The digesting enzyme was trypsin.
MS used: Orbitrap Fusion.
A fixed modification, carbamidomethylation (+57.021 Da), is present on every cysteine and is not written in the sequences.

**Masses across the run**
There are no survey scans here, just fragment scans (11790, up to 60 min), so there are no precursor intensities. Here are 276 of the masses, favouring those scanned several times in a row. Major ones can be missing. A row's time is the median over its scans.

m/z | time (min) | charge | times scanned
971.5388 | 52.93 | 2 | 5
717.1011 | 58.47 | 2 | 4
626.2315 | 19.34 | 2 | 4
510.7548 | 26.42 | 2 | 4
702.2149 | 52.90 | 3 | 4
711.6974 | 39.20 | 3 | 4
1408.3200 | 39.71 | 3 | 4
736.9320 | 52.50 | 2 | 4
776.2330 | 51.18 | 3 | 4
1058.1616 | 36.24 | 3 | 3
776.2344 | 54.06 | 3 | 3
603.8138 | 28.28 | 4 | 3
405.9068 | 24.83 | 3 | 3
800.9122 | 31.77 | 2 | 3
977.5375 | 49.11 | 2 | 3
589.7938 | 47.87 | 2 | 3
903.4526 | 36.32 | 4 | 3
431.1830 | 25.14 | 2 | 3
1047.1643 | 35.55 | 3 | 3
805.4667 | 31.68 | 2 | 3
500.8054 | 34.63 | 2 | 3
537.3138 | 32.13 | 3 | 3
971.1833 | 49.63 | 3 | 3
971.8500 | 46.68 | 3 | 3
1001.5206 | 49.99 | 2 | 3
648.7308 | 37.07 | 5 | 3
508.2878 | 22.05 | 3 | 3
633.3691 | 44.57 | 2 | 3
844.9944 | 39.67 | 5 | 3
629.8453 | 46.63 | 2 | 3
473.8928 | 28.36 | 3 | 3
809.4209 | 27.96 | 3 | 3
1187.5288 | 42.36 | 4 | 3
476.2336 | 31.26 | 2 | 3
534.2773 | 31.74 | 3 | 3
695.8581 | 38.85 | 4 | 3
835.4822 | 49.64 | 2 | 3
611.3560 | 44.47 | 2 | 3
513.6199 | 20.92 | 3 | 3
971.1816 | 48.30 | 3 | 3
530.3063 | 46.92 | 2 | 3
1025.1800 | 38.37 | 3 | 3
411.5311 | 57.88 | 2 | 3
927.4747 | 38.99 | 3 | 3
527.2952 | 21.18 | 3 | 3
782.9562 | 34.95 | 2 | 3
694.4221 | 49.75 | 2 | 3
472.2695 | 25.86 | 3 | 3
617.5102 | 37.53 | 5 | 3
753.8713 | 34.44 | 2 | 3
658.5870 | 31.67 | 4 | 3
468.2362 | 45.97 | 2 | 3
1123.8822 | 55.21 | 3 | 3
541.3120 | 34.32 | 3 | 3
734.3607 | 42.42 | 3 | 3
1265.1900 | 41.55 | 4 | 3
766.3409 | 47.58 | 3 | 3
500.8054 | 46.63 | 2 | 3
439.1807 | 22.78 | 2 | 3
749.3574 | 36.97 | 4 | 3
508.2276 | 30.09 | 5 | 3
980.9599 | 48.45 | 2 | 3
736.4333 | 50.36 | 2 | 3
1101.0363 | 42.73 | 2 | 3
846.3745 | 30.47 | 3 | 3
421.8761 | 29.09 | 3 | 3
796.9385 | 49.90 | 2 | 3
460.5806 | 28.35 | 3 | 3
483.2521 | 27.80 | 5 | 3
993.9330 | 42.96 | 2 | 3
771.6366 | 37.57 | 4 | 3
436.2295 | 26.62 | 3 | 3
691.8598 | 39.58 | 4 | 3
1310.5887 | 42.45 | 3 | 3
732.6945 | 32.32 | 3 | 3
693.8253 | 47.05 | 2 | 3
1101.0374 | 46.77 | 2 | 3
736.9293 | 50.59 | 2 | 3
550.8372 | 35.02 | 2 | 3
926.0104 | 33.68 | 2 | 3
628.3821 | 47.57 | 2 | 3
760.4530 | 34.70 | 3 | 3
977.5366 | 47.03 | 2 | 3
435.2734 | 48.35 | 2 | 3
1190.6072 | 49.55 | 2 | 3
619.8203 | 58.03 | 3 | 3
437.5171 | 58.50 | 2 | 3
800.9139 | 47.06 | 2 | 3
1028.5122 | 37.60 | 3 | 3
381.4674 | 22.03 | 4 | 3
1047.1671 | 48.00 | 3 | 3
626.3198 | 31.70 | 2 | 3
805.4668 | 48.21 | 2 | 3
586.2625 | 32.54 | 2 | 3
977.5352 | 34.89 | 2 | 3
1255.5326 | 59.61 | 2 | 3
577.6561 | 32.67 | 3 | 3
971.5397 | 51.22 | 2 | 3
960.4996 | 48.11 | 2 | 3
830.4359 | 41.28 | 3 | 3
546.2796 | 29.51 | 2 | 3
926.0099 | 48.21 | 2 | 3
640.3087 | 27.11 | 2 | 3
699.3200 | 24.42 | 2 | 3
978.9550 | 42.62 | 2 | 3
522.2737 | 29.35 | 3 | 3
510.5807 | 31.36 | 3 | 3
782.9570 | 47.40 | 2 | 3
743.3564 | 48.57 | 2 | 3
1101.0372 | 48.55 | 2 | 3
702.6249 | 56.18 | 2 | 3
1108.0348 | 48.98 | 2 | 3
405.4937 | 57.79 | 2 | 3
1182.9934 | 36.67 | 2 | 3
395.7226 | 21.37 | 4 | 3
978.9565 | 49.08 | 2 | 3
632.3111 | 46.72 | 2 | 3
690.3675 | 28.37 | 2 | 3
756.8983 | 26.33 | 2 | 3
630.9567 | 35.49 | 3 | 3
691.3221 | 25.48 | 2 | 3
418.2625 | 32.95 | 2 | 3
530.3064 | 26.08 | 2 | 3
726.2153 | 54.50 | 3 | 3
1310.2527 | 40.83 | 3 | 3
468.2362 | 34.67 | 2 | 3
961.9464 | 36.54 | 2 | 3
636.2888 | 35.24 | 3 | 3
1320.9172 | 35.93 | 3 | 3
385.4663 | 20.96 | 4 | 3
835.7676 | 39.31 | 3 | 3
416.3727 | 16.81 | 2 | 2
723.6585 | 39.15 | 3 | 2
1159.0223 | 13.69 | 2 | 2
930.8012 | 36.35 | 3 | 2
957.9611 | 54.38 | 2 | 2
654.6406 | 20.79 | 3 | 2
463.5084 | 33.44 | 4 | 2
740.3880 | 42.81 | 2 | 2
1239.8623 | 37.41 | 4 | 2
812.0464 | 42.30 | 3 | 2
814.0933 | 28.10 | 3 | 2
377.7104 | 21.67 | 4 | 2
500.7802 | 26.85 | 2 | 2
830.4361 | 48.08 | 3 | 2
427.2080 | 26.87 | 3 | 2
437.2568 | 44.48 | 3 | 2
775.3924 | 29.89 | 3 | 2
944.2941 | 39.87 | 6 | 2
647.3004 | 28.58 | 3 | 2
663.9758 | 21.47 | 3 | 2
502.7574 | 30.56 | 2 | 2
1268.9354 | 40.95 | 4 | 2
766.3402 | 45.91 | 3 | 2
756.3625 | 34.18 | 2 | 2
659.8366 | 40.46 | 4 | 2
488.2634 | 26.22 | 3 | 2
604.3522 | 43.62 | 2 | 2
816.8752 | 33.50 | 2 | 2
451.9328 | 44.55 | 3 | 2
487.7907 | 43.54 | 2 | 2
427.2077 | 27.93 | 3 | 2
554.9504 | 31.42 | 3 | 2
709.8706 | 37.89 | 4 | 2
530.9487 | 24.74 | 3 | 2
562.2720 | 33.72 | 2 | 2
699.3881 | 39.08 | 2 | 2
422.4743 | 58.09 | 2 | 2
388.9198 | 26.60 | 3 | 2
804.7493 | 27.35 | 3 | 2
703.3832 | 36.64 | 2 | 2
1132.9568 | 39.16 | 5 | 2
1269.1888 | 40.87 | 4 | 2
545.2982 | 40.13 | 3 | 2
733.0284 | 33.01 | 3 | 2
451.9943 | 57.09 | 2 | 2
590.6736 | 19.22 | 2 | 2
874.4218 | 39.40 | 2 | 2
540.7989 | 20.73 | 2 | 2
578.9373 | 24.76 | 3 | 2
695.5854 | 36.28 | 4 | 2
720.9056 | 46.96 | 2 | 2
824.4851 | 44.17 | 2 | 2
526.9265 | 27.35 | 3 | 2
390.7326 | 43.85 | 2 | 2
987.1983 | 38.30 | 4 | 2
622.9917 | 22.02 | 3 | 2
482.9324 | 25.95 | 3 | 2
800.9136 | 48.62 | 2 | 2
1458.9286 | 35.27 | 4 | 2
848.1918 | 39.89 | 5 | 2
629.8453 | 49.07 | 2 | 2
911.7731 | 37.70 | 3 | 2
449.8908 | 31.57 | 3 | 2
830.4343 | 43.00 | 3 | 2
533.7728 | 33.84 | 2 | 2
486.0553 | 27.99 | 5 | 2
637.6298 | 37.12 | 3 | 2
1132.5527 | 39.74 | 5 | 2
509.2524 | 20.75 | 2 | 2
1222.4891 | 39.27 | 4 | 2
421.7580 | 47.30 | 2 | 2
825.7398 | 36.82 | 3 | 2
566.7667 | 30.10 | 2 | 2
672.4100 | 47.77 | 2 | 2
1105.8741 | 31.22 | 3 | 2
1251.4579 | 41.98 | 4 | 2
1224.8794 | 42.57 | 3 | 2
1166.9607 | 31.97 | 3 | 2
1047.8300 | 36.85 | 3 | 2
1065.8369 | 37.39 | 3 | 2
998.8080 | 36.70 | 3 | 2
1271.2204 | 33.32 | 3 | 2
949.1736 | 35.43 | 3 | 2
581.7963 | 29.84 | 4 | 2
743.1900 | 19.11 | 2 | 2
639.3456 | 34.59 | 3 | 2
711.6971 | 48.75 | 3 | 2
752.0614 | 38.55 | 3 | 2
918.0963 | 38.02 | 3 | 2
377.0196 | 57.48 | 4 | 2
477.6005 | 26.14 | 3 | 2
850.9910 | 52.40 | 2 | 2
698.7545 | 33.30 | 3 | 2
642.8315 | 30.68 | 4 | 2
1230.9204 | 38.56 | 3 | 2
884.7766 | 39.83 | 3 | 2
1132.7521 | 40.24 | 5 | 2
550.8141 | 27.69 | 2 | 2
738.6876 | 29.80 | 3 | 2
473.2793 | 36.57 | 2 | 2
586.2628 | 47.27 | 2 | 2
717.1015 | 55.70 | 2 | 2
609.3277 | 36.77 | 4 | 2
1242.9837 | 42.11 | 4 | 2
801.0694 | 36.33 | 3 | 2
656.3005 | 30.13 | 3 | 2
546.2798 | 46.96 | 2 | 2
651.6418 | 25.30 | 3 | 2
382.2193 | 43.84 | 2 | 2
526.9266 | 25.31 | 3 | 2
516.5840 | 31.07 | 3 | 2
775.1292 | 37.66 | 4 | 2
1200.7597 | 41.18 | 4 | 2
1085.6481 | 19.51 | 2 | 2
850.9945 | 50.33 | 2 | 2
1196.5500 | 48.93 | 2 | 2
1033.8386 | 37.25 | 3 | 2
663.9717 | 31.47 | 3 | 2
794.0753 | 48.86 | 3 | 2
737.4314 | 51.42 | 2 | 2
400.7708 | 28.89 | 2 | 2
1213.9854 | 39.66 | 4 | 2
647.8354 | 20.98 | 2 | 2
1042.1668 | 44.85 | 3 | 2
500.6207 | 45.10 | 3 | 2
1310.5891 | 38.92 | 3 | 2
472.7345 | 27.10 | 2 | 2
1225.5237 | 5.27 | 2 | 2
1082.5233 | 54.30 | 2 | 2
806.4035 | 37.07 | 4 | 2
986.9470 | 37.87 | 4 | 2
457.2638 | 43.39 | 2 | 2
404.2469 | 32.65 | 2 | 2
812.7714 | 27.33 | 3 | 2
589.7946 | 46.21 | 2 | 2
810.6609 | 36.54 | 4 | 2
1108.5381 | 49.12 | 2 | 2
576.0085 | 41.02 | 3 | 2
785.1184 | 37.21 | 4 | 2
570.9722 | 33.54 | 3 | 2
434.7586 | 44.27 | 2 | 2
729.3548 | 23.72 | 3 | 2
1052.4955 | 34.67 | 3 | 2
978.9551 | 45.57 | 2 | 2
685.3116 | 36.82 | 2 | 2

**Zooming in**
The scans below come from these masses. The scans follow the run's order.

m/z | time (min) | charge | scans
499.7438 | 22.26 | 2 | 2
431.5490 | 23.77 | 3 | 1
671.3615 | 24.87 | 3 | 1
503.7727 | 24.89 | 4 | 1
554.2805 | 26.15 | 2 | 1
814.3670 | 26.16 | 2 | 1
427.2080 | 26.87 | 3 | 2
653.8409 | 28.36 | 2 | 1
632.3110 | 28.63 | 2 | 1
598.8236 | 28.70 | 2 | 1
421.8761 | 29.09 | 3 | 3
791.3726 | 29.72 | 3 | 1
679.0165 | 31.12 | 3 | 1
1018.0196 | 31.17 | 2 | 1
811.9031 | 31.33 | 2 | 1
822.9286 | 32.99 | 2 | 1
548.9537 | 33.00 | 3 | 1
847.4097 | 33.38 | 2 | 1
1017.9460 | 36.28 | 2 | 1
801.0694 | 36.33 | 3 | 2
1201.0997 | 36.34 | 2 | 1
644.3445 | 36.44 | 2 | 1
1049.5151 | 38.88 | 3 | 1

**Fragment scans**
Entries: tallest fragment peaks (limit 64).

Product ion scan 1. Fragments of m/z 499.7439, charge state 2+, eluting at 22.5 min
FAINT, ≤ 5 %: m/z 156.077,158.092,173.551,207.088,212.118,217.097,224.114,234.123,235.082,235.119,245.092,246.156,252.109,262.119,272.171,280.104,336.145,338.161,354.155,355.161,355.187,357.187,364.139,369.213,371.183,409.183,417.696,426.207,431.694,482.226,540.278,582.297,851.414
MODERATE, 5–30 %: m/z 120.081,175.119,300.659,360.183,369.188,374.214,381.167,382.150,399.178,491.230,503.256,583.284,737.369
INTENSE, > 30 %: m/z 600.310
Fragment assignments: {"y5": 600.310, "y6 2+": 369.188, "b3": 399.178, "b3-H2O": 381.167, "y6": 737.369, "b3-NH3": 382.150, "parent-NH3 2+": 491.230, "imm. F": 120.081, "y1": 175.119, "y6-H2O 2+": 360.183, "y5 2+": 300.659, "y3": 374.214, "y5-NH3": 583.284, "y4": 503.256, "internal-NH": 252.109, "internal-PEQ": 355.161, "y7 2+": 426.207, "b2-NH3": 245.092, "y7-NH3 2+": 417.696, "b2": 262.119, "y2": 246.156, "internal-HP": 235.119, "internal-NH-CO": 224.114, "a3": 371.183, "y3-NH3": 357.187, "y1-NH3": 158.092, "a2": 234.123, "y5-H2O": 582.297, "y7": 851.414}
Peptide call: FNHPEQAR
Chance of being right: 0.99
Alternatives: none close

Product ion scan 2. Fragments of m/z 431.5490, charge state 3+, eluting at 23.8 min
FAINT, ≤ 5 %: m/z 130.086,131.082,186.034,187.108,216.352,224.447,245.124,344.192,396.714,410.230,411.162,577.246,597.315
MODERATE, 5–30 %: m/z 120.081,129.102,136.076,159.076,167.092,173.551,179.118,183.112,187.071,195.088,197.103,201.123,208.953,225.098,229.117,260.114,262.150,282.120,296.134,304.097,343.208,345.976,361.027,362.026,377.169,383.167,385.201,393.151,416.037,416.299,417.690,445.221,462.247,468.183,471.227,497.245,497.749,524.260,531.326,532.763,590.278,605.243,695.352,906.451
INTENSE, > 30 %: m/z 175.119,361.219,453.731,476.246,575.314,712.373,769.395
Fragment assignments: {"y7": 769.395, "y3": 361.219, "y6": 712.373, "y4": 476.246, "y8 2+": 453.731, "y5": 575.314, "y1": 175.119, "y11 2+": 590.278, "internal-HG": 195.088, "b2": 229.117, "internal-SH": 225.098, "a2": 201.123, "y9 2+ 13C": 497.749, "y10 2+": 532.763, "y9 2+": 497.245, "internal-HG-CO": 167.092, "internal-DA": 187.071, "internal-SHG": 282.120, "internal-AS": 159.076, "y2": 262.150, "y7 2+": 385.201, "internal-SH-CO": 197.103, "y8": 906.451, "y3-H2O": 343.208, "internal-ASH": 296.134, "y6-NH3": 695.352, "y8-NH3 2+": 445.221, "internal-DASH": 411.162, "internal-AS-CO": 131.082, "y2-NH3": 245.124, "y3-NH3": 344.192, "internal-VS": 187.108}
Peptide call: LDASHGHVDVSR
Chance of being right: 0.99
Alternatives: none close

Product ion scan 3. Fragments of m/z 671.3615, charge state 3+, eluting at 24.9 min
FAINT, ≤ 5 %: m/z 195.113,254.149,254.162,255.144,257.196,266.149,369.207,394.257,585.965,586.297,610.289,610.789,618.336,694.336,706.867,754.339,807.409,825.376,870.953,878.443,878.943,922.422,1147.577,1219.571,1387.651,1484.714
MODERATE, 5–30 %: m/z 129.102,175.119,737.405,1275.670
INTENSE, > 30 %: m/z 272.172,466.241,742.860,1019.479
Fragment assignments: {"y2": 272.172, "internal-DPPR": 466.241, "y6": 737.405, "y1": 175.119, "b13": 1275.670, "b2 2+": 129.102, "b17 2+": 870.953, "internal-PPA": 266.149, "y6 2+": 369.207, "y2-NH3": 255.144, "y17 3+ 13C": 586.297, "y17 2+ 13C": 878.943, "b2": 257.196, "y17 3+": 585.965, "internal-PP": 195.113, "y17 2+": 878.443, "y2-H2O": 254.162}
Peptide call: KKPPAPAGNGELDPPRDPR
Chance of being right: 0.60
Alternatives: none close

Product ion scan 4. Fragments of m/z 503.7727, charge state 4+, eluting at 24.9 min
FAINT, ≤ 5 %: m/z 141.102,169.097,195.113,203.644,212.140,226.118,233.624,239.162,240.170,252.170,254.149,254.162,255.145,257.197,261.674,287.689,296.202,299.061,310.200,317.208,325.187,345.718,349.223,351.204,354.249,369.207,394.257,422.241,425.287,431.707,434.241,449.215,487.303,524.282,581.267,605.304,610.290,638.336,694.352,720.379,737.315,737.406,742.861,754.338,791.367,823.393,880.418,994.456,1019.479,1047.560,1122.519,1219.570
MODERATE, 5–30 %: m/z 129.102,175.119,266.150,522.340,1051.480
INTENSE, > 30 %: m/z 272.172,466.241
Fragment assignments: {"y2": 272.172, "internal-DPPR": 466.241, "y1": 175.119, "internal-PPA": 266.150, "b5": 522.340, "b2 2+": 129.102, "y6 2+": 369.207, "y2-NH3": 255.145, "y6": 737.406, "b6 2+": 310.200, "b9-H2O 2+": 422.241, "internal-PA": 169.097, "internal-PA-CO": 141.102, "internal-PP": 195.113, "b2": 257.197, "y2-H2O": 254.162, "b11 2+": 524.282, "b13 2+": 638.336, "b7 2+": 345.718, "internal-PPAPA": 434.241, "b2-NH3": 240.170, "y6-NH3": 720.379, "b3": 354.249, "b11": 1047.560, "internal-PAG": 226.118, "b5 2+": 261.674}
Peptide call: KKPPAPAGNGELDPPRDPR
Chance of being right: 0.99
Alternatives: none close

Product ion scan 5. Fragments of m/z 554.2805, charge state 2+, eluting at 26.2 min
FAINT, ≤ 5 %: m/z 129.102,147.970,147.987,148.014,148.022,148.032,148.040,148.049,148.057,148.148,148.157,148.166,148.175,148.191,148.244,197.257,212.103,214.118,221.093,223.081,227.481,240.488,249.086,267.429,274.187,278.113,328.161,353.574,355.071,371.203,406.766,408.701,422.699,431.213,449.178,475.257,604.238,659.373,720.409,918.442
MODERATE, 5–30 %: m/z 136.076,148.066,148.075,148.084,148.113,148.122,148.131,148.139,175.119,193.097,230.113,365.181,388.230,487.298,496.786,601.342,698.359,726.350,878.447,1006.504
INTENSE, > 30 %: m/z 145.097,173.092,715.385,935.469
Fragment assignments: {"y8": 935.469, "y6": 715.385, "a2": 145.097, "b2": 173.092, "y5": 601.342, "imm. Y": 136.076, "y3": 388.230, "internal-GY-CO": 193.097, "b3": 230.113, "y7": 878.447, "y4": 487.298, "y1": 175.119, "y6-NH3": 698.359, "y9": 1006.504, "y2": 274.187, "b3-H2O": 212.103, "y8-NH3": 918.442, "internal-GY": 221.093, "y3-NH3": 371.203, "internal-NV": 214.118, "internal-GYNN": 449.178, "y7-NH3 2+": 431.213, "internal-YN": 278.113, "internal-NNV": 328.161, "b6-NH3": 604.238}
Peptide call: TAGYNNVNVR
Chance of being right: 0.99
Alternatives: none close

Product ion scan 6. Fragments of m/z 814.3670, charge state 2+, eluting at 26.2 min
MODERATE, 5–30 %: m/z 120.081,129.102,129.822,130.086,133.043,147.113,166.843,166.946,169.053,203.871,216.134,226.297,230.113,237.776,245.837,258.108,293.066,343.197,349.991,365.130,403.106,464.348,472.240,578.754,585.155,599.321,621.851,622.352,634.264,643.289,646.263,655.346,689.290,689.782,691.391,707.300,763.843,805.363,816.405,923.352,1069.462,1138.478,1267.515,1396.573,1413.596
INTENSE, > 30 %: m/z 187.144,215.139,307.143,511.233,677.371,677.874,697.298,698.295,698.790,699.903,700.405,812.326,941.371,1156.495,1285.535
Fragment assignments: {"a2": 187.144, "y2": 307.143, "y10": 1156.495, "y12-NH3 2+": 698.790, "y4": 511.233, "y8": 941.371, "y7": 812.326, "y11": 1285.535, "y12-H2O 2+": 698.295, "b2": 215.139, "y6": 697.298, "y9": 1069.462, "y12 2+": 707.300, "internal-QE": 258.108, "b3": 343.197, "y1-H2O": 129.102, "y13 2+": 763.843, "imm. F": 120.081, "y11-H2O": 1267.515, "y1": 147.113, "b7": 816.405, "imm. C(cam)": 133.043, "parent-H2O 2+": 805.363, "y11-H2O 2+": 634.264, "y10 2+": 578.754, "y12": 1413.596, "y12-NH3": 1396.573, "internal-QE-CO": 230.113, "y8-H2O": 923.352, "y10-H2O": 1138.478, "b4": 472.240, "internal-SK": 216.134, "internal-GFC": 365.130, "y1-NH3": 130.086}
Peptide call: TLQESKEDADGFCK
Chance of being right: 0.99
Alternatives: none close

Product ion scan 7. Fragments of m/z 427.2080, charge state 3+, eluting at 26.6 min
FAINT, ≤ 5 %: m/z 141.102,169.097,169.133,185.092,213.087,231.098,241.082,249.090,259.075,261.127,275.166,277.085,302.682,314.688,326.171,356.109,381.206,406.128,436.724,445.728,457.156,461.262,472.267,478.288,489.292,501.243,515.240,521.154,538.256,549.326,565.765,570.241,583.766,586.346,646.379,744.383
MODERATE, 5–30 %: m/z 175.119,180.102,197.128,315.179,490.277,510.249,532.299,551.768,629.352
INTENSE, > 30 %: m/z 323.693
Fragment assignments: {"y5 2+": 323.693, "y9-CH4SO 2+": 551.768, "y1": 175.119, "y5-NH3 2+": 315.179, "y8 2+": 510.249, "y5-NH3": 629.352, "y4-NH3": 532.299, "b2-CH4SO": 197.128, "y5": 646.379, "y3-NH3": 461.262, "internal-DP": 213.087, "b5-CH4SO": 570.241, "internal-PAFR": 472.267, "y6 2+": 381.206, "y7 2+": 445.728, "b2": 261.127, "y8-H2O 2+": 501.243, "y4": 549.326, "y9 2+": 583.766, "internal-PA-CO": 141.102, "y3": 478.288, "internal-PA": 169.097, "internal-M[+15.9949]E": 277.085, "y4 2+": 275.166, "internal-DP-CO": 185.092, "internal-M[+15.9949]EED": 521.154, "internal-M[+15.9949]E-CO": 249.090, "y6-NH3": 744.383, "b3-CH4SO": 326.171, "y7-H2O 2+": 436.724, "internal-M[+15.9949]E-H2O": 259.075, "internal-M[+15.9949]EE": 406.128}
Peptide call: LM[+15.9949]EEDPAFRR
Chance of being right: 0.99
Alternatives: none close

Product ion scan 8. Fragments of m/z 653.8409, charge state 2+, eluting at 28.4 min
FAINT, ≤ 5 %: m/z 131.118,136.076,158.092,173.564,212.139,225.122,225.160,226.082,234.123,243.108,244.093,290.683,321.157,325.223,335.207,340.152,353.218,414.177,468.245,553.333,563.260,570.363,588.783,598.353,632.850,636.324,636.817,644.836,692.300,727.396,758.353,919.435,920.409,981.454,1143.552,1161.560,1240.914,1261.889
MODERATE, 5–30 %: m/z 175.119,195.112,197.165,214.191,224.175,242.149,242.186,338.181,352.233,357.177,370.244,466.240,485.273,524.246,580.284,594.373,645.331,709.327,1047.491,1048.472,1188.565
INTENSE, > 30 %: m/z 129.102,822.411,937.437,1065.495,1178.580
Fragment assignments: {"y10": 1065.495, "y11": 1178.580, "y8": 937.437, "y10-NH3": 1048.472, "parent-NH3 2+": 645.331, "y1": 175.119, "y10-H2O": 1047.491, "y10-H2O 2+": 524.246, "b2": 242.186, "b2-H2O": 224.175, "b4-H2O": 352.233, "b4": 370.244, "internal-LAG": 242.149, "a2": 214.191, "b2-NH3": 225.160, "y11-NH3": 1161.560, "parent-H2O 2+": 644.836, "b4-NH3": 353.218, "y8-NH3": 920.409, "y1-NH3": 158.092, "y8-H2O": 919.435, "b6-NH3": 553.333, "b6": 570.363}
Peptide call: KLAGLSESSVCR
Chance of being right: 0.90
Alternatives: none close

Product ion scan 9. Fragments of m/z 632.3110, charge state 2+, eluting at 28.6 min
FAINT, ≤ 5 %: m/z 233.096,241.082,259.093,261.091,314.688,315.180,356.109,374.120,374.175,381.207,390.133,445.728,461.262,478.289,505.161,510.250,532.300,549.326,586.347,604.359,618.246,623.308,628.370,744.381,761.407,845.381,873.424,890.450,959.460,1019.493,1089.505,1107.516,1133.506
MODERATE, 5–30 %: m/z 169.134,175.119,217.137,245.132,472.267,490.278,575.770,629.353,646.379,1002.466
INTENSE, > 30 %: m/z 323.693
Compared with scan 7, this peptide measures about 15.99 Da lighter. Shared peaks include scan 7's y1, y3, y4, y5, y5 2+, y6 2+, y7 2+ and y8 2+. Moved by the same mass, divided by the ion's charge: scan 7's b2 to 245.132, y9 2+ to 575.770.
Fragment assignments: {"y5 2+": 323.693, "y5": 646.379, "a2": 217.137, "y5-NH3": 629.353, "y1": 175.119, "b2": 245.132, "y8-NH3": 1002.466, "internal-PAFR": 472.267, "y9 2+": 575.770, "y5-NH3 2+": 315.180, "b5": 618.246, "y6 2+": 381.207, "y7 2+": 445.728, "internal-EED-H2O": 356.109, "internal-EED": 374.120, "b3": 374.175, "y8 2+": 510.250, "internal-ME": 261.091, "internal-MEED": 505.161, "y7-NH3": 873.424, "y8": 1019.493, "y6-NH3": 744.381, "b9": 1089.505, "y9-NH3": 1133.506, "y4-NH3": 532.300, "internal-EE-H2O": 241.082, "y6": 761.407, "y4": 549.326, "parent-H2O 2+": 623.308, "y3-NH3": 461.262, "y3": 478.289, "internal-MEE": 390.133, "y7": 890.450, "internal-ME-CO": 233.096, "internal-EE": 259.093}
Peptide call: LMEEDPAFRR
Chance of being right: 0.99
Alternatives: none close

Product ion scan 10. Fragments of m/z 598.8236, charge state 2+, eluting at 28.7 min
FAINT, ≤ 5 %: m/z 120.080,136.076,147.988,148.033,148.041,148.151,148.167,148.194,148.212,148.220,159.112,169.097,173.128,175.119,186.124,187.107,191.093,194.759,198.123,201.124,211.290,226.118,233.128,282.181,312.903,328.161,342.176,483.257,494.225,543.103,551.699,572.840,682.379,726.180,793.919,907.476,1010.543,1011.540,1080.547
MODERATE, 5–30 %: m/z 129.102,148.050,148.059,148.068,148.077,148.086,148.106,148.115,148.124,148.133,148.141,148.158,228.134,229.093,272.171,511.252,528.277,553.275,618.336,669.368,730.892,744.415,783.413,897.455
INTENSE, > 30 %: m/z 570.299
Fragment assignments: {"y5": 570.299, "y8": 897.455, "y7": 783.413, "y2": 272.171, "b5-NH3": 511.252, "y6": 669.368, "y5-NH3": 553.275, "internal-LN": 228.134, "internal-NN": 229.093, "b5": 528.277, "b2": 187.107, "internal-NNV": 328.161, "b3-H2O": 282.181, "y9 13C": 1011.540, "y9": 1010.543, "b2-H2O": 169.097, "internal-LNN": 342.176, "y1": 175.119, "y10-NH3": 1080.547, "internal-SL-CO": 173.128, "a2": 159.112, "internal-SL": 201.124}
Peptide call: VSLNNVPSNPR
Chance of being right: 0.99
Alternatives: none close

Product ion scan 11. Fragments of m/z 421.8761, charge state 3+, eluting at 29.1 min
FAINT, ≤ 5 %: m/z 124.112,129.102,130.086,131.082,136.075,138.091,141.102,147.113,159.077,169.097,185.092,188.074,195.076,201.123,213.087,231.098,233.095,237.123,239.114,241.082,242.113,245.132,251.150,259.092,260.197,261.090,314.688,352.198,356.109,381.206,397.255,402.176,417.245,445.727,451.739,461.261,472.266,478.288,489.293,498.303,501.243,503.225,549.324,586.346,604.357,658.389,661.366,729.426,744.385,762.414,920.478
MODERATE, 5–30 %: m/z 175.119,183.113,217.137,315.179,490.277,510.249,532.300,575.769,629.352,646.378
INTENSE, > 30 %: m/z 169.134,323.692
The same neutral mass as scan 9, at another charge and at about the same time. Shared peaks include that scan's y3, y4, y5, y5 2+, y6 2+, y7 2+, y8 2+ and y9 2+.
Fragment assignments: {"y5 2+": 323.692, "a2": 217.137, "y1": 175.119, "y5-NH3": 629.352, "y8 2+": 510.249, "y5-NH3 2+": 315.179, "y9 2+": 575.769, "y4-NH3": 532.300, "y5": 646.378, "internal-ME": 261.090, "internal-ME-CO": 233.095, "y3-NH3": 461.261, "internal-PAFR": 472.266, "y6 2+": 381.206, "internal-EE-H2O": 241.082, "y7 2+": 445.727, "y4": 549.324, "internal-PA": 169.097, "y8-H2O 2+": 501.243, "internal-EE-CO": 231.098, "y6-NH3": 744.385, "internal-DP": 213.087, "internal-PA-CO": 141.102, "y3": 478.288, "b2": 245.132, "internal-EE": 259.092, "internal-DP-CO": 185.092}
Peptide call: LMEEDPAFRR
Chance of being right: 0.99
Alternatives: none close

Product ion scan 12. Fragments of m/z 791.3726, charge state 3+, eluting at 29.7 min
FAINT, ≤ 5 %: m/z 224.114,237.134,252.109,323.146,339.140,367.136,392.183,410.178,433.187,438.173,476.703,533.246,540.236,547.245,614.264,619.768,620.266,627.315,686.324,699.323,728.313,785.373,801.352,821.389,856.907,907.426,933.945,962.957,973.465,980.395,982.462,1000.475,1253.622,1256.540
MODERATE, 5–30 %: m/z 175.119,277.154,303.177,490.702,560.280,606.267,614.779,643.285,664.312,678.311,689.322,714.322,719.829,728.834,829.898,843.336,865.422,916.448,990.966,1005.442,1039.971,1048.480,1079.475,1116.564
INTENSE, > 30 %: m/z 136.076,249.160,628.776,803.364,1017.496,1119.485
Fragment assignments: {"y9": 1017.496, "y7": 803.364, "a2": 249.160, "imm. Y": 136.076, "b11": 1119.485, "b12 2+": 628.776, "y8": 916.448, "y10": 1116.564, "y5": 560.280, "y2": 303.177, "y20 2+": 1048.480, "y6": 689.322, "b13 2+": 678.311, "y16 2+": 865.422, "b14-H2O 2+": 719.829, "b7": 714.322, "b6": 643.285, "y20-NH3 2+": 1039.971, "b2": 277.154, "y1": 175.119, "y15 2+": 829.898, "b14 2+": 728.834, "b10": 1005.442, "y19 2+": 990.966, "b12-NH3 2+": 620.266, "y9-NH3": 1000.475, "internal-NH": 252.109, "y11 2+": 627.315, "y17 2+": 933.945, "b8": 801.352, "internal-DGGH": 367.136, "y11": 1253.622, "y19-NH3 2+": 982.462, "y20 3+": 699.323, "a7": 686.324, "b3": 392.183, "internal-NH-CO": 224.114, "y15-NH3 2+": 821.389, "b12-H2O 2+": 619.768, "y16-NH3 2+": 856.907, "b12": 1256.540, "internal-HV": 237.134, "b15 2+": 785.373, "internal-GGHA": 323.146}
Peptide call: YLDGGHASGFNHVTINEGAEQR
Chance of being right: 0.99
Alternatives: none close

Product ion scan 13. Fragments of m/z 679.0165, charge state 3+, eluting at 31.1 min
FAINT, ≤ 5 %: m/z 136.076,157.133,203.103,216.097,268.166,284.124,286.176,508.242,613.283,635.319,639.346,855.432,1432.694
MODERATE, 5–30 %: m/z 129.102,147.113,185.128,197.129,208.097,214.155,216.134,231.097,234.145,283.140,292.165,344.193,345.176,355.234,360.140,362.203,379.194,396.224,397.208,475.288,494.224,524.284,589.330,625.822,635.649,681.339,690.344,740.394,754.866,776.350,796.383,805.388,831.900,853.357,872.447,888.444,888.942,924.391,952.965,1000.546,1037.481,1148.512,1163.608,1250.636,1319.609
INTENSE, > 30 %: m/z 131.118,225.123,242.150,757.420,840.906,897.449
Fragment assignments: {"b2": 242.150, "y7": 757.420, "y16 2+": 897.449, "y15 2+": 840.906, "b2-NH3": 225.123, "y2": 234.145, "y14 2+": 805.388, "y9": 1000.546, "y1-H2O": 129.102, "y17-NH3 2+": 952.965, "y3": 362.203, "y3-NH3": 345.176, "b3": 355.234, "a2": 214.155, "y5": 589.330, "y3-H2O": 344.193, "y13 2+": 754.866, "y4": 475.288, "y11": 1250.636, "internal-TE": 231.097, "y16-NH3 2+": 888.942, "y12 2+": 690.344, "internal-LA": 185.128, "internal-SYK": 379.194, "y16-H2O 2+": 888.444, "y1": 147.113, "y12-H2O 2+": 681.339, "y7-NH3": 740.394, "y14-H2O 2+": 796.383, "internal-PAN": 283.140, "internal-SYKD": 494.224, "internal-TEE": 360.140, "internal-PANI": 396.224, "internal-PANIQ": 524.284, "y15-H2O 2+": 831.900, "internal-YK": 292.165, "y2-H2O": 216.134, "y11 2+": 625.822, "internal-LA-CO": 157.133, "internal-LAT-H2O": 268.166, "internal-DPA": 284.124, "internal-QS": 216.097, "internal-LAT": 286.176, "internal-ESYK": 508.242, "internal-TE-CO": 203.103, "imm. Y": 136.076}
Peptide call: LQLATEESYKDPANIQSK
Chance of being right: 0.99
Alternatives: none close

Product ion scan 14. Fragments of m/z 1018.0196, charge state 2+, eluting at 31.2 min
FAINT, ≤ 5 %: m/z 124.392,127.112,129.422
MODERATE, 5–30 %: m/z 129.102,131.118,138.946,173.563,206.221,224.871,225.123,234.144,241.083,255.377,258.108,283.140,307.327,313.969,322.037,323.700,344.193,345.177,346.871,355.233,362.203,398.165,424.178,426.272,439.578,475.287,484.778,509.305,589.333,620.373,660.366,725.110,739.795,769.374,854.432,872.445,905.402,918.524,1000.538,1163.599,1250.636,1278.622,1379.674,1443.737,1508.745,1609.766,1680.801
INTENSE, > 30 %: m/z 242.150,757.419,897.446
The same neutral mass as scan 13, at another charge and at about the same time. Recurring here: scan 13's y2, y3, y4, y5, y7, y9, y11 and y16 2+.
Fragment assignments: {"y7": 757.419, "b2": 242.150, "y16 2+": 897.446, "b8": 872.445, "y9": 1000.538, "b3": 355.233, "b11": 1278.622, "y11": 1250.636, "y3-NH3": 345.177, "y3": 362.203, "y4": 475.287, "y5": 589.333, "y2": 234.144, "b2-NH3": 225.123, "b10": 1163.599, "y14": 1609.766, "b8-H2O": 854.432, "y12": 1379.674, "y3-H2O": 344.193, "y15": 1680.801, "y6": 660.366, "b4": 426.272, "internal-DPAN": 398.165, "b5-H2O": 509.305, "internal-PAN": 283.140, "y1-H2O": 129.102}
Peptide call: LQLATEESYKDPANIQSK
Chance of being right: 0.99
Alternatives: none close

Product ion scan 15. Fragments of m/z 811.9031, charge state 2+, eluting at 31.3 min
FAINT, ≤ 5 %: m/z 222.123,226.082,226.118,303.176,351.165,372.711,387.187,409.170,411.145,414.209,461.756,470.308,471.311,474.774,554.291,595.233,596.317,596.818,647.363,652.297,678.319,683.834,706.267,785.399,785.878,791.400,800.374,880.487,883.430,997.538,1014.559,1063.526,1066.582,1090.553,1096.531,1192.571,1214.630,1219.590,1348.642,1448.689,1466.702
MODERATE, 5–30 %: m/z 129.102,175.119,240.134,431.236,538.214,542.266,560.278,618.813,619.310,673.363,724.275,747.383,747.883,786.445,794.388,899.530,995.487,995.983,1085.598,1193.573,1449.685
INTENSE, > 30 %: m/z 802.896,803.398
Fragment assignments: {"parent-H2O 2+": 802.896, "y7": 899.530, "b6": 724.275, "y1": 175.119, "y3": 431.236, "y4": 560.278, "y6": 786.445, "y4-H2O": 542.266, "y5": 673.363, "b10 13C": 1193.573, "b4": 538.214, "b12 13C": 1449.685, "y9": 1085.598, "b10": 1192.571, "y8": 1014.559, "b12": 1448.689, "y2": 303.176, "b6-H2O": 706.267, "y10": 1214.630, "internal-KEE": 387.187, "b3": 409.170, "y8-NH3": 997.538, "y3-NH3": 414.209, "b9": 1063.526}
Peptide call: EKEEADLLLEQQR plus a sodium ion in place of a proton (+21.982 Da), site not determined
Chance of being right: 0.70
Alternatives: KEEEADLLLEQQR with a sodium ion in place of a proton (+21.982 Da); the site is not settled (prob. 0.20)
These differ by one swap of neighbours.

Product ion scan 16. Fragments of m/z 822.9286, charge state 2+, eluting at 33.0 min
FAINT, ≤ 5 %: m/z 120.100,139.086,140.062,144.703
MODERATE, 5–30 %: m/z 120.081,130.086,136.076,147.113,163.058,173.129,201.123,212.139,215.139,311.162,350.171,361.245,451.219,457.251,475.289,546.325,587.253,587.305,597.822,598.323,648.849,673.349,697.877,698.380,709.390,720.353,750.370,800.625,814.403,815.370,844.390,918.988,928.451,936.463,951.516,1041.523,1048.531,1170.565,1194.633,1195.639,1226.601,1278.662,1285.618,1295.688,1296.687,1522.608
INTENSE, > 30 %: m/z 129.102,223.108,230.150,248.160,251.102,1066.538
Fragment assignments: {"a2": 223.108, "b2": 251.102, "y1-H2O": 129.102, "y9": 1066.538, "y2": 248.160, "y2-H2O": 230.150, "y11 13C": 1296.687, "imm. Y": 136.076, "y11": 1295.688, "y6": 709.390, "b3": 350.171, "y8": 951.516, "y10 13C": 1195.639, "y5": 546.325, "y10": 1194.633, "b4": 451.219, "y12 2+ 13C": 698.380, "y4": 475.289, "y3": 361.245, "y10 2+ 13C": 598.323, "internal-VT": 201.123, "y1-NH3": 130.086, "b8": 936.463, "y1": 147.113, "b10": 1170.565, "y11-NH3": 1278.662, "y10 2+": 597.822, "y9-H2O": 1048.531, "y12 2+": 697.877, "internal-VT-CO": 173.129, "internal-LT": 215.139}
Peptide call: SYVTKDELYANLTK
Chance of being right: 0.99
Alternatives: none close

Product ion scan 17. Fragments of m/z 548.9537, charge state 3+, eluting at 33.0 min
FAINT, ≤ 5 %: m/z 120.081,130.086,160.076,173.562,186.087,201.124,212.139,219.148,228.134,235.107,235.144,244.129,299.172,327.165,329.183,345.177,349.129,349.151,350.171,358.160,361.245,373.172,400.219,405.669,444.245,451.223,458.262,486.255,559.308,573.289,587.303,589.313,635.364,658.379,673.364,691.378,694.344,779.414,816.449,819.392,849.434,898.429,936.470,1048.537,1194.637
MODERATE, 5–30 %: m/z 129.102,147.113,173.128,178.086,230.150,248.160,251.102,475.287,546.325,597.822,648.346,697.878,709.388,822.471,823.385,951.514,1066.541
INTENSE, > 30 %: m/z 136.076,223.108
The same neutral mass as scan 16, in a different charge state and at about the same time. Recurring here: scan 16's y4, y5, y6, y8, y9, y10, y10 2+ and y12 2+.
Fragment assignments: {"a2": 223.108, "imm. Y": 136.076, "y1-H2O": 129.102, "y6": 709.388, "y9": 1066.541, "y5": 546.325, "b2": 251.102, "y10 2+": 597.822, "y2-H2O": 230.150, "y2": 248.160, "y11 2+": 648.346, "y4": 475.287, "y7": 822.471, "b7": 823.385, "y8": 951.514, "y1": 147.113, "y12 2+": 697.878, "internal-VT-CO": 173.128, "y10": 1194.637, "internal-YAN": 349.151, "y3": 361.245, "internal-TKD": 345.177, "b8": 936.470, "y1-NH3": 130.086, "internal-VTKD": 444.245, "internal-VT": 201.124, "internal-AN": 186.087, "y4-NH3": 458.262, "internal-KD": 244.129, "internal-DEL": 358.160, "internal-ANL": 299.172, "b3": 350.171, "y9-H2O": 1048.537, "y10-NH3 2+": 589.313, "internal-TKD-H2O": 327.165, "b4": 451.223, "internal-ANLT": 400.219, "internal-NLT": 329.183, "internal-KDEL": 486.255, "y6-H2O": 691.378, "y13 2+": 779.414, "b6": 694.344, "internal-KDE": 373.172, "internal-YA": 235.107, "internal-NL": 228.134}
Peptide call: SYVTKDELYANLTK
Chance of being right: 0.99
Alternatives: none close

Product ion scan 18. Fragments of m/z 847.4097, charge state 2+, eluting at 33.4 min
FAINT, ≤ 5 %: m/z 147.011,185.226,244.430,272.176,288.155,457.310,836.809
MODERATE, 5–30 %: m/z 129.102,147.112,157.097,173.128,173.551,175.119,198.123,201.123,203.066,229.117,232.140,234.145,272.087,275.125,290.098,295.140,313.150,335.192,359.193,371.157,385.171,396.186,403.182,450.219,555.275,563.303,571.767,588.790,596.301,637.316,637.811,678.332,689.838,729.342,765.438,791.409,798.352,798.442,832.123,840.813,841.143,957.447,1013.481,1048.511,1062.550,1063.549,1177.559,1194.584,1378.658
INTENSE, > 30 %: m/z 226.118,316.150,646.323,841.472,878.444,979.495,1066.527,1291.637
Fragment assignments: {"y12": 1291.637, "y10": 1066.527, "y12 2+": 646.323, "internal-PQ": 226.118, "b3": 316.150, "y8": 878.444, "y9": 979.495, "y6": 678.332, "internal-IS": 201.123, "b4": 403.182, "y3": 335.192, "y13": 1378.658, "y7": 791.409, "y5": 563.303, "y12-NH3 2+": 637.811, "y4": 450.219, "b2": 203.066, "y11-NH3": 1177.559, "internal-SPQ": 313.150, "b4-H2O": 385.171, "y2": 234.145, "y11": 1194.584, "y11-H2O 2+": 588.790, "y1-H2O": 129.102, "y10-H2O": 1048.511, "y13 2+": 689.838, "y12-H2O 2+": 637.316, "internal-PQ-CO": 198.123, "y1": 147.112, "internal-SPQ-H2O": 295.140, "internal-IS-CO": 173.128, "internal-DI": 229.117, "a3": 288.155}
Peptide call: SDISPQSTSLDLDTSK
Chance of being right: 0.99
Alternatives: none close

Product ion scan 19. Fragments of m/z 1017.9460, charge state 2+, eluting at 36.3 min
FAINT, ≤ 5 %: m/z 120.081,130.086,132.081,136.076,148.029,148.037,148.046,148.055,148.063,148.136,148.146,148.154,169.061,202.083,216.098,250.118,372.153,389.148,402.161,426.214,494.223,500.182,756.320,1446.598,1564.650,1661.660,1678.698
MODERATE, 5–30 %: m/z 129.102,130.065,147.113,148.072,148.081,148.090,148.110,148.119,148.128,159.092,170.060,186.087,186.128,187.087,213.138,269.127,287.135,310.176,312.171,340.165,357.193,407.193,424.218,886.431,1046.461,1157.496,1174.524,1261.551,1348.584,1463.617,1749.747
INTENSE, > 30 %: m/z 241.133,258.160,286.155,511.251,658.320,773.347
Fragment assignments: {"a2": 258.160, "y6": 773.347, "b2": 286.155, "y5": 658.320, "y4": 511.251, "imm. W": 159.092, "y8": 1046.461, "y11": 1348.584, "y10": 1261.551, "y2": 310.176, "y3": 424.218, "y7": 886.431, "b3": 357.193, "internal-AN": 186.087, "y12": 1463.617, "y1": 147.113, "internal-ANT-H2O": 269.127, "y15": 1749.747, "y3-NH3": 407.193, "y9-NH3": 1157.496, "y1-H2O": 129.102, "y9": 1174.524, "internal-ANT": 287.135, "y4-NH3": 494.223, "imm. Y": 136.076, "internal-NT": 216.098, "y1-NH3": 130.086, "internal-CID": 389.148, "internal-SN": 202.083, "imm. F": 120.081, "internal-ANTD": 402.161, "y13": 1564.650, "y14": 1678.698}
Peptide call: WVANTDSSQCIDFSNYK
Chance of being right: 0.99
Alternatives: none close

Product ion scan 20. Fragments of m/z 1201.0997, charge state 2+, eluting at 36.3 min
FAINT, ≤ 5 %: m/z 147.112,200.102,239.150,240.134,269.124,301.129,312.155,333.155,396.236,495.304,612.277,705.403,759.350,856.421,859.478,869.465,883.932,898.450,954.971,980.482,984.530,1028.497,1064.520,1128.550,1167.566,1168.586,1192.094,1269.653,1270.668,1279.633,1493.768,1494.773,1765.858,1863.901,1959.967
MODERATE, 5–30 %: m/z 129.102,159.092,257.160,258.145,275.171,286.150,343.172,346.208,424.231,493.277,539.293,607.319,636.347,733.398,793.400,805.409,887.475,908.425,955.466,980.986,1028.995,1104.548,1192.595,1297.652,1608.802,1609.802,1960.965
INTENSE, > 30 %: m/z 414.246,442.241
Fragment assignments: {"b4": 442.241, "a4": 414.246, "parent-NH3 2+": 1192.595, "b5": 539.293, "y6": 793.400, "y3": 346.208, "b9": 887.475, "y2-NH3": 258.145, "y4": 493.277, "b13": 1297.652, "b6": 636.347, "b16 13C": 1609.802, "b7": 733.398, "y5": 607.319, "b16": 1608.802, "b3": 343.172, "y2-H2O": 257.160, "y9": 1104.548, "b4-H2O": 424.231, "y18 13C": 1960.965, "y2": 275.171, "y18 2+ 13C": 980.986, "y7": 908.425, "imm. W": 159.092, "y1-H2O": 129.102, "b2": 286.150, "b2-NH3": 269.124, "y1": 147.112, "parent-H2O 2+": 1192.094, "y18": 1959.967, "y16": 1765.858, "y18 2+": 980.482, "internal-PVDWNF": 759.350, "b10": 984.530, "internal-PVD": 312.155, "a13": 1269.653, "b15 13C": 1494.773, "b15": 1493.768, "internal-WN": 301.129, "internal-NFA": 333.155, "b18 2+": 954.971, "internal-AQ": 200.102, "internal-PVDWN": 612.277, "a7": 705.403, "b19 2+": 1028.497, "b9-H2O": 869.465, "a9": 859.478, "b13-H2O": 1279.633}
Peptide call: ERGVPPPPGPPSEPVDWNFAQK
Chance of being right: 0.99
Alternatives: none close

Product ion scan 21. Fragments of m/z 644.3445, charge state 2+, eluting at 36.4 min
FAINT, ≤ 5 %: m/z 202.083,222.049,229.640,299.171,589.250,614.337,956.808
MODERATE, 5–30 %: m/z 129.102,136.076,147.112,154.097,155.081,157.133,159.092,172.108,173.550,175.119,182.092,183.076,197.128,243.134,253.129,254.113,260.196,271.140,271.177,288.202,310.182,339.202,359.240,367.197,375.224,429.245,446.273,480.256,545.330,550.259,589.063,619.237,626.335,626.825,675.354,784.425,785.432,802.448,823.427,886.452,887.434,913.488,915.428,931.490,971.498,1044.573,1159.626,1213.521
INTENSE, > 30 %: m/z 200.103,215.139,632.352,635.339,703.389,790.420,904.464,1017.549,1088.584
Fragment assignments: {"y8": 904.464, "y10": 1088.584, "y7": 790.420, "parent-H2O 2+": 635.339, "y9": 1017.549, "y5": 632.352, "y6": 703.389, "b2": 200.103, "b3": 271.140, "y4": 446.273, "b2-H2O": 182.092, "b3-H2O": 253.129, "y1": 175.119, "y8-NH3": 887.434, "a2": 172.108, "b3-NH3": 254.113, "y11": 1159.626, "y3": 359.240, "b2-NH3": 183.076, "y4-NH3": 429.245, "imm. W": 159.092, "b4-NH3": 367.197, "y2-NH3": 271.177, "y2": 288.202, "y8-H2O": 886.452, "b5-H2O": 480.256, "y5-H2O": 614.337, "internal-NS": 202.083, "internal-ALN": 299.171}
Peptide call: QAALNSAWSALR
Chance of being right: 0.99
Alternatives: none close

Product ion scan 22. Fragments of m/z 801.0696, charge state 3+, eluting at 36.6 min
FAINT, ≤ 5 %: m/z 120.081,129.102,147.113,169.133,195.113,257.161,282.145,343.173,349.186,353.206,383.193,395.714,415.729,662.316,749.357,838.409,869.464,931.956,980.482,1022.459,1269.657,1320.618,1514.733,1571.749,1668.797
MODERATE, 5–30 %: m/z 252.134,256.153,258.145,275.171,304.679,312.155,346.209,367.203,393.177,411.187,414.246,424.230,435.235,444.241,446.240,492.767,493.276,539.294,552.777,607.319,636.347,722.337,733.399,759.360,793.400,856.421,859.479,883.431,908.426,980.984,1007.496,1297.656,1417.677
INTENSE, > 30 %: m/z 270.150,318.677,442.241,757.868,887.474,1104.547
The same neutral mass as scan 20, in a different charge state and at about the same time. Shared peaks include that scan's y2, y3, y4, y5, y6, y7, y9 and y18 2+.
Fragment assignments: {"b9": 887.474, "b5 2+": 270.150, "b4": 442.241, "b6 2+": 318.677, "y9": 1104.547, "y13 2+": 757.868, "a4": 414.246, "b7 2+": 367.203, "a9": 859.479, "y6": 793.400, "y7": 908.426, "b5": 539.294, "y12": 1417.677, "b6": 636.347, "b9-H2O 2+": 435.235, "internal-PPSE": 411.187, "y16 2+": 883.431, "y5": 607.319, "internal-PPPPG": 446.240, "b9 2+": 444.241, "b4-H2O": 424.230, "y4": 493.276, "b7": 733.399, "b13": 1297.656, "y9 2+": 552.777, "y3": 346.209, "y2-NH3": 258.145, "internal-PPG": 252.134, "y18 2+ 13C": 980.984, "y8": 1007.496, "y2": 275.171, "internal-PVD": 312.155, "b10 2+": 492.767, "y15": 1668.797, "y18 2+": 980.482, "b9-H2O": 869.464, "y1": 147.113, "b3": 343.173, "internal-PPPG": 349.186, "y13": 1514.733, "internal-PP": 195.113, "y17 2+": 931.956, "internal-PPS": 282.145, "y11": 1320.618, "y14": 1571.749, "y2-H2O": 257.161, "imm. F": 120.081, "y1-H2O": 129.102, "a13": 1269.657, "y13-NH3 2+": 749.357, "b8 2+": 415.729}
Peptide call: ERGVPPPPGPPSEPVDWNFAQK
Chance of being right: 0.99
Alternatives: none close

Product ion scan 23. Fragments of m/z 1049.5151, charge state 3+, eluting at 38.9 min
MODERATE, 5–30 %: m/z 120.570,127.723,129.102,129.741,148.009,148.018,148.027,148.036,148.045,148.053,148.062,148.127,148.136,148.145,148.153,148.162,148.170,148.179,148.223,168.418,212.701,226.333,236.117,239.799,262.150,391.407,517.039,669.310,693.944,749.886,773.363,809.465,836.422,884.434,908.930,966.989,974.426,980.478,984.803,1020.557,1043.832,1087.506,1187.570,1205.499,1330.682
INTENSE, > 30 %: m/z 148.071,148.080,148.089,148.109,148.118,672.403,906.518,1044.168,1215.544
Fragment assignments: {"y6": 672.403, "y8": 906.518, "b10": 1215.544, "parent-NH3 3+ 13C": 1044.168, "b15 2+": 908.930, "parent-NH3 3+": 1043.832, "y9": 1020.557, "y11": 1330.682, "b9": 1087.506, "y2": 262.150, "b8": 974.426, "y20-NH3 2+": 1187.570, "b5": 669.310, "y7": 809.465}
Peptide call: RPNWDSMSLQPFNKDFYNPHPTVLSR
Chance of being right: 0.90
Alternatives: none close

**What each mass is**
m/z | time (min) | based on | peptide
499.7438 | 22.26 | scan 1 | FNHPEQAR
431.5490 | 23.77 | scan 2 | LDASHGHVDVSR
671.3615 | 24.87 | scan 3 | KKPPAPAGNGELDPPRDPR (uncertain)
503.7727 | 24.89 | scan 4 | KKPPAPAGNGELDPPRDPR
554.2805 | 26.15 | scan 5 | TAGYNNVNVR
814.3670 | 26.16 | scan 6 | TLQESKEDADGFCK
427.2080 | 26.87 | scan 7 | LM[+15.9949]EEDPAFRR
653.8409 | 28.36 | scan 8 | KLAGLSESSVCR
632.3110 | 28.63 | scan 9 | LMEEDPAFRR
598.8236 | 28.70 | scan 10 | VSLNNVPSNPR
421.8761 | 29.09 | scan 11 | LMEEDPAFRR
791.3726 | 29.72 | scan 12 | YLDGGHASGFNHVTINEGAEQR
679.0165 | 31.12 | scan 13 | LQLATEESYKDPANIQSK
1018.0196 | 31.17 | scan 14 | LQLATEESYKDPANIQSK
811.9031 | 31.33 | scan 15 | EKEEADLLLEQQR, carrying a sodium ion in place of a proton (+21.982 Da) at an undetermined site (uncertain)
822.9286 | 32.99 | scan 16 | SYVTKDELYANLTK
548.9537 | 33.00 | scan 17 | SYVTKDELYANLTK
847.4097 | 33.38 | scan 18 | SDISPQSTSLDLDTSK
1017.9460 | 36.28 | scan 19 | WVANTDSSQCIDFSNYK
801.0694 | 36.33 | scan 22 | ERGVPPPPGPPSEPVDWNFAQK
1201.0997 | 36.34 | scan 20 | ERGVPPPPGPPSEPVDWNFAQK
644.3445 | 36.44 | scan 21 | QAALNSAWSALR
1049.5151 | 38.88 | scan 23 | RPNWDSMSLQPFNKDFYNPHPTVLSR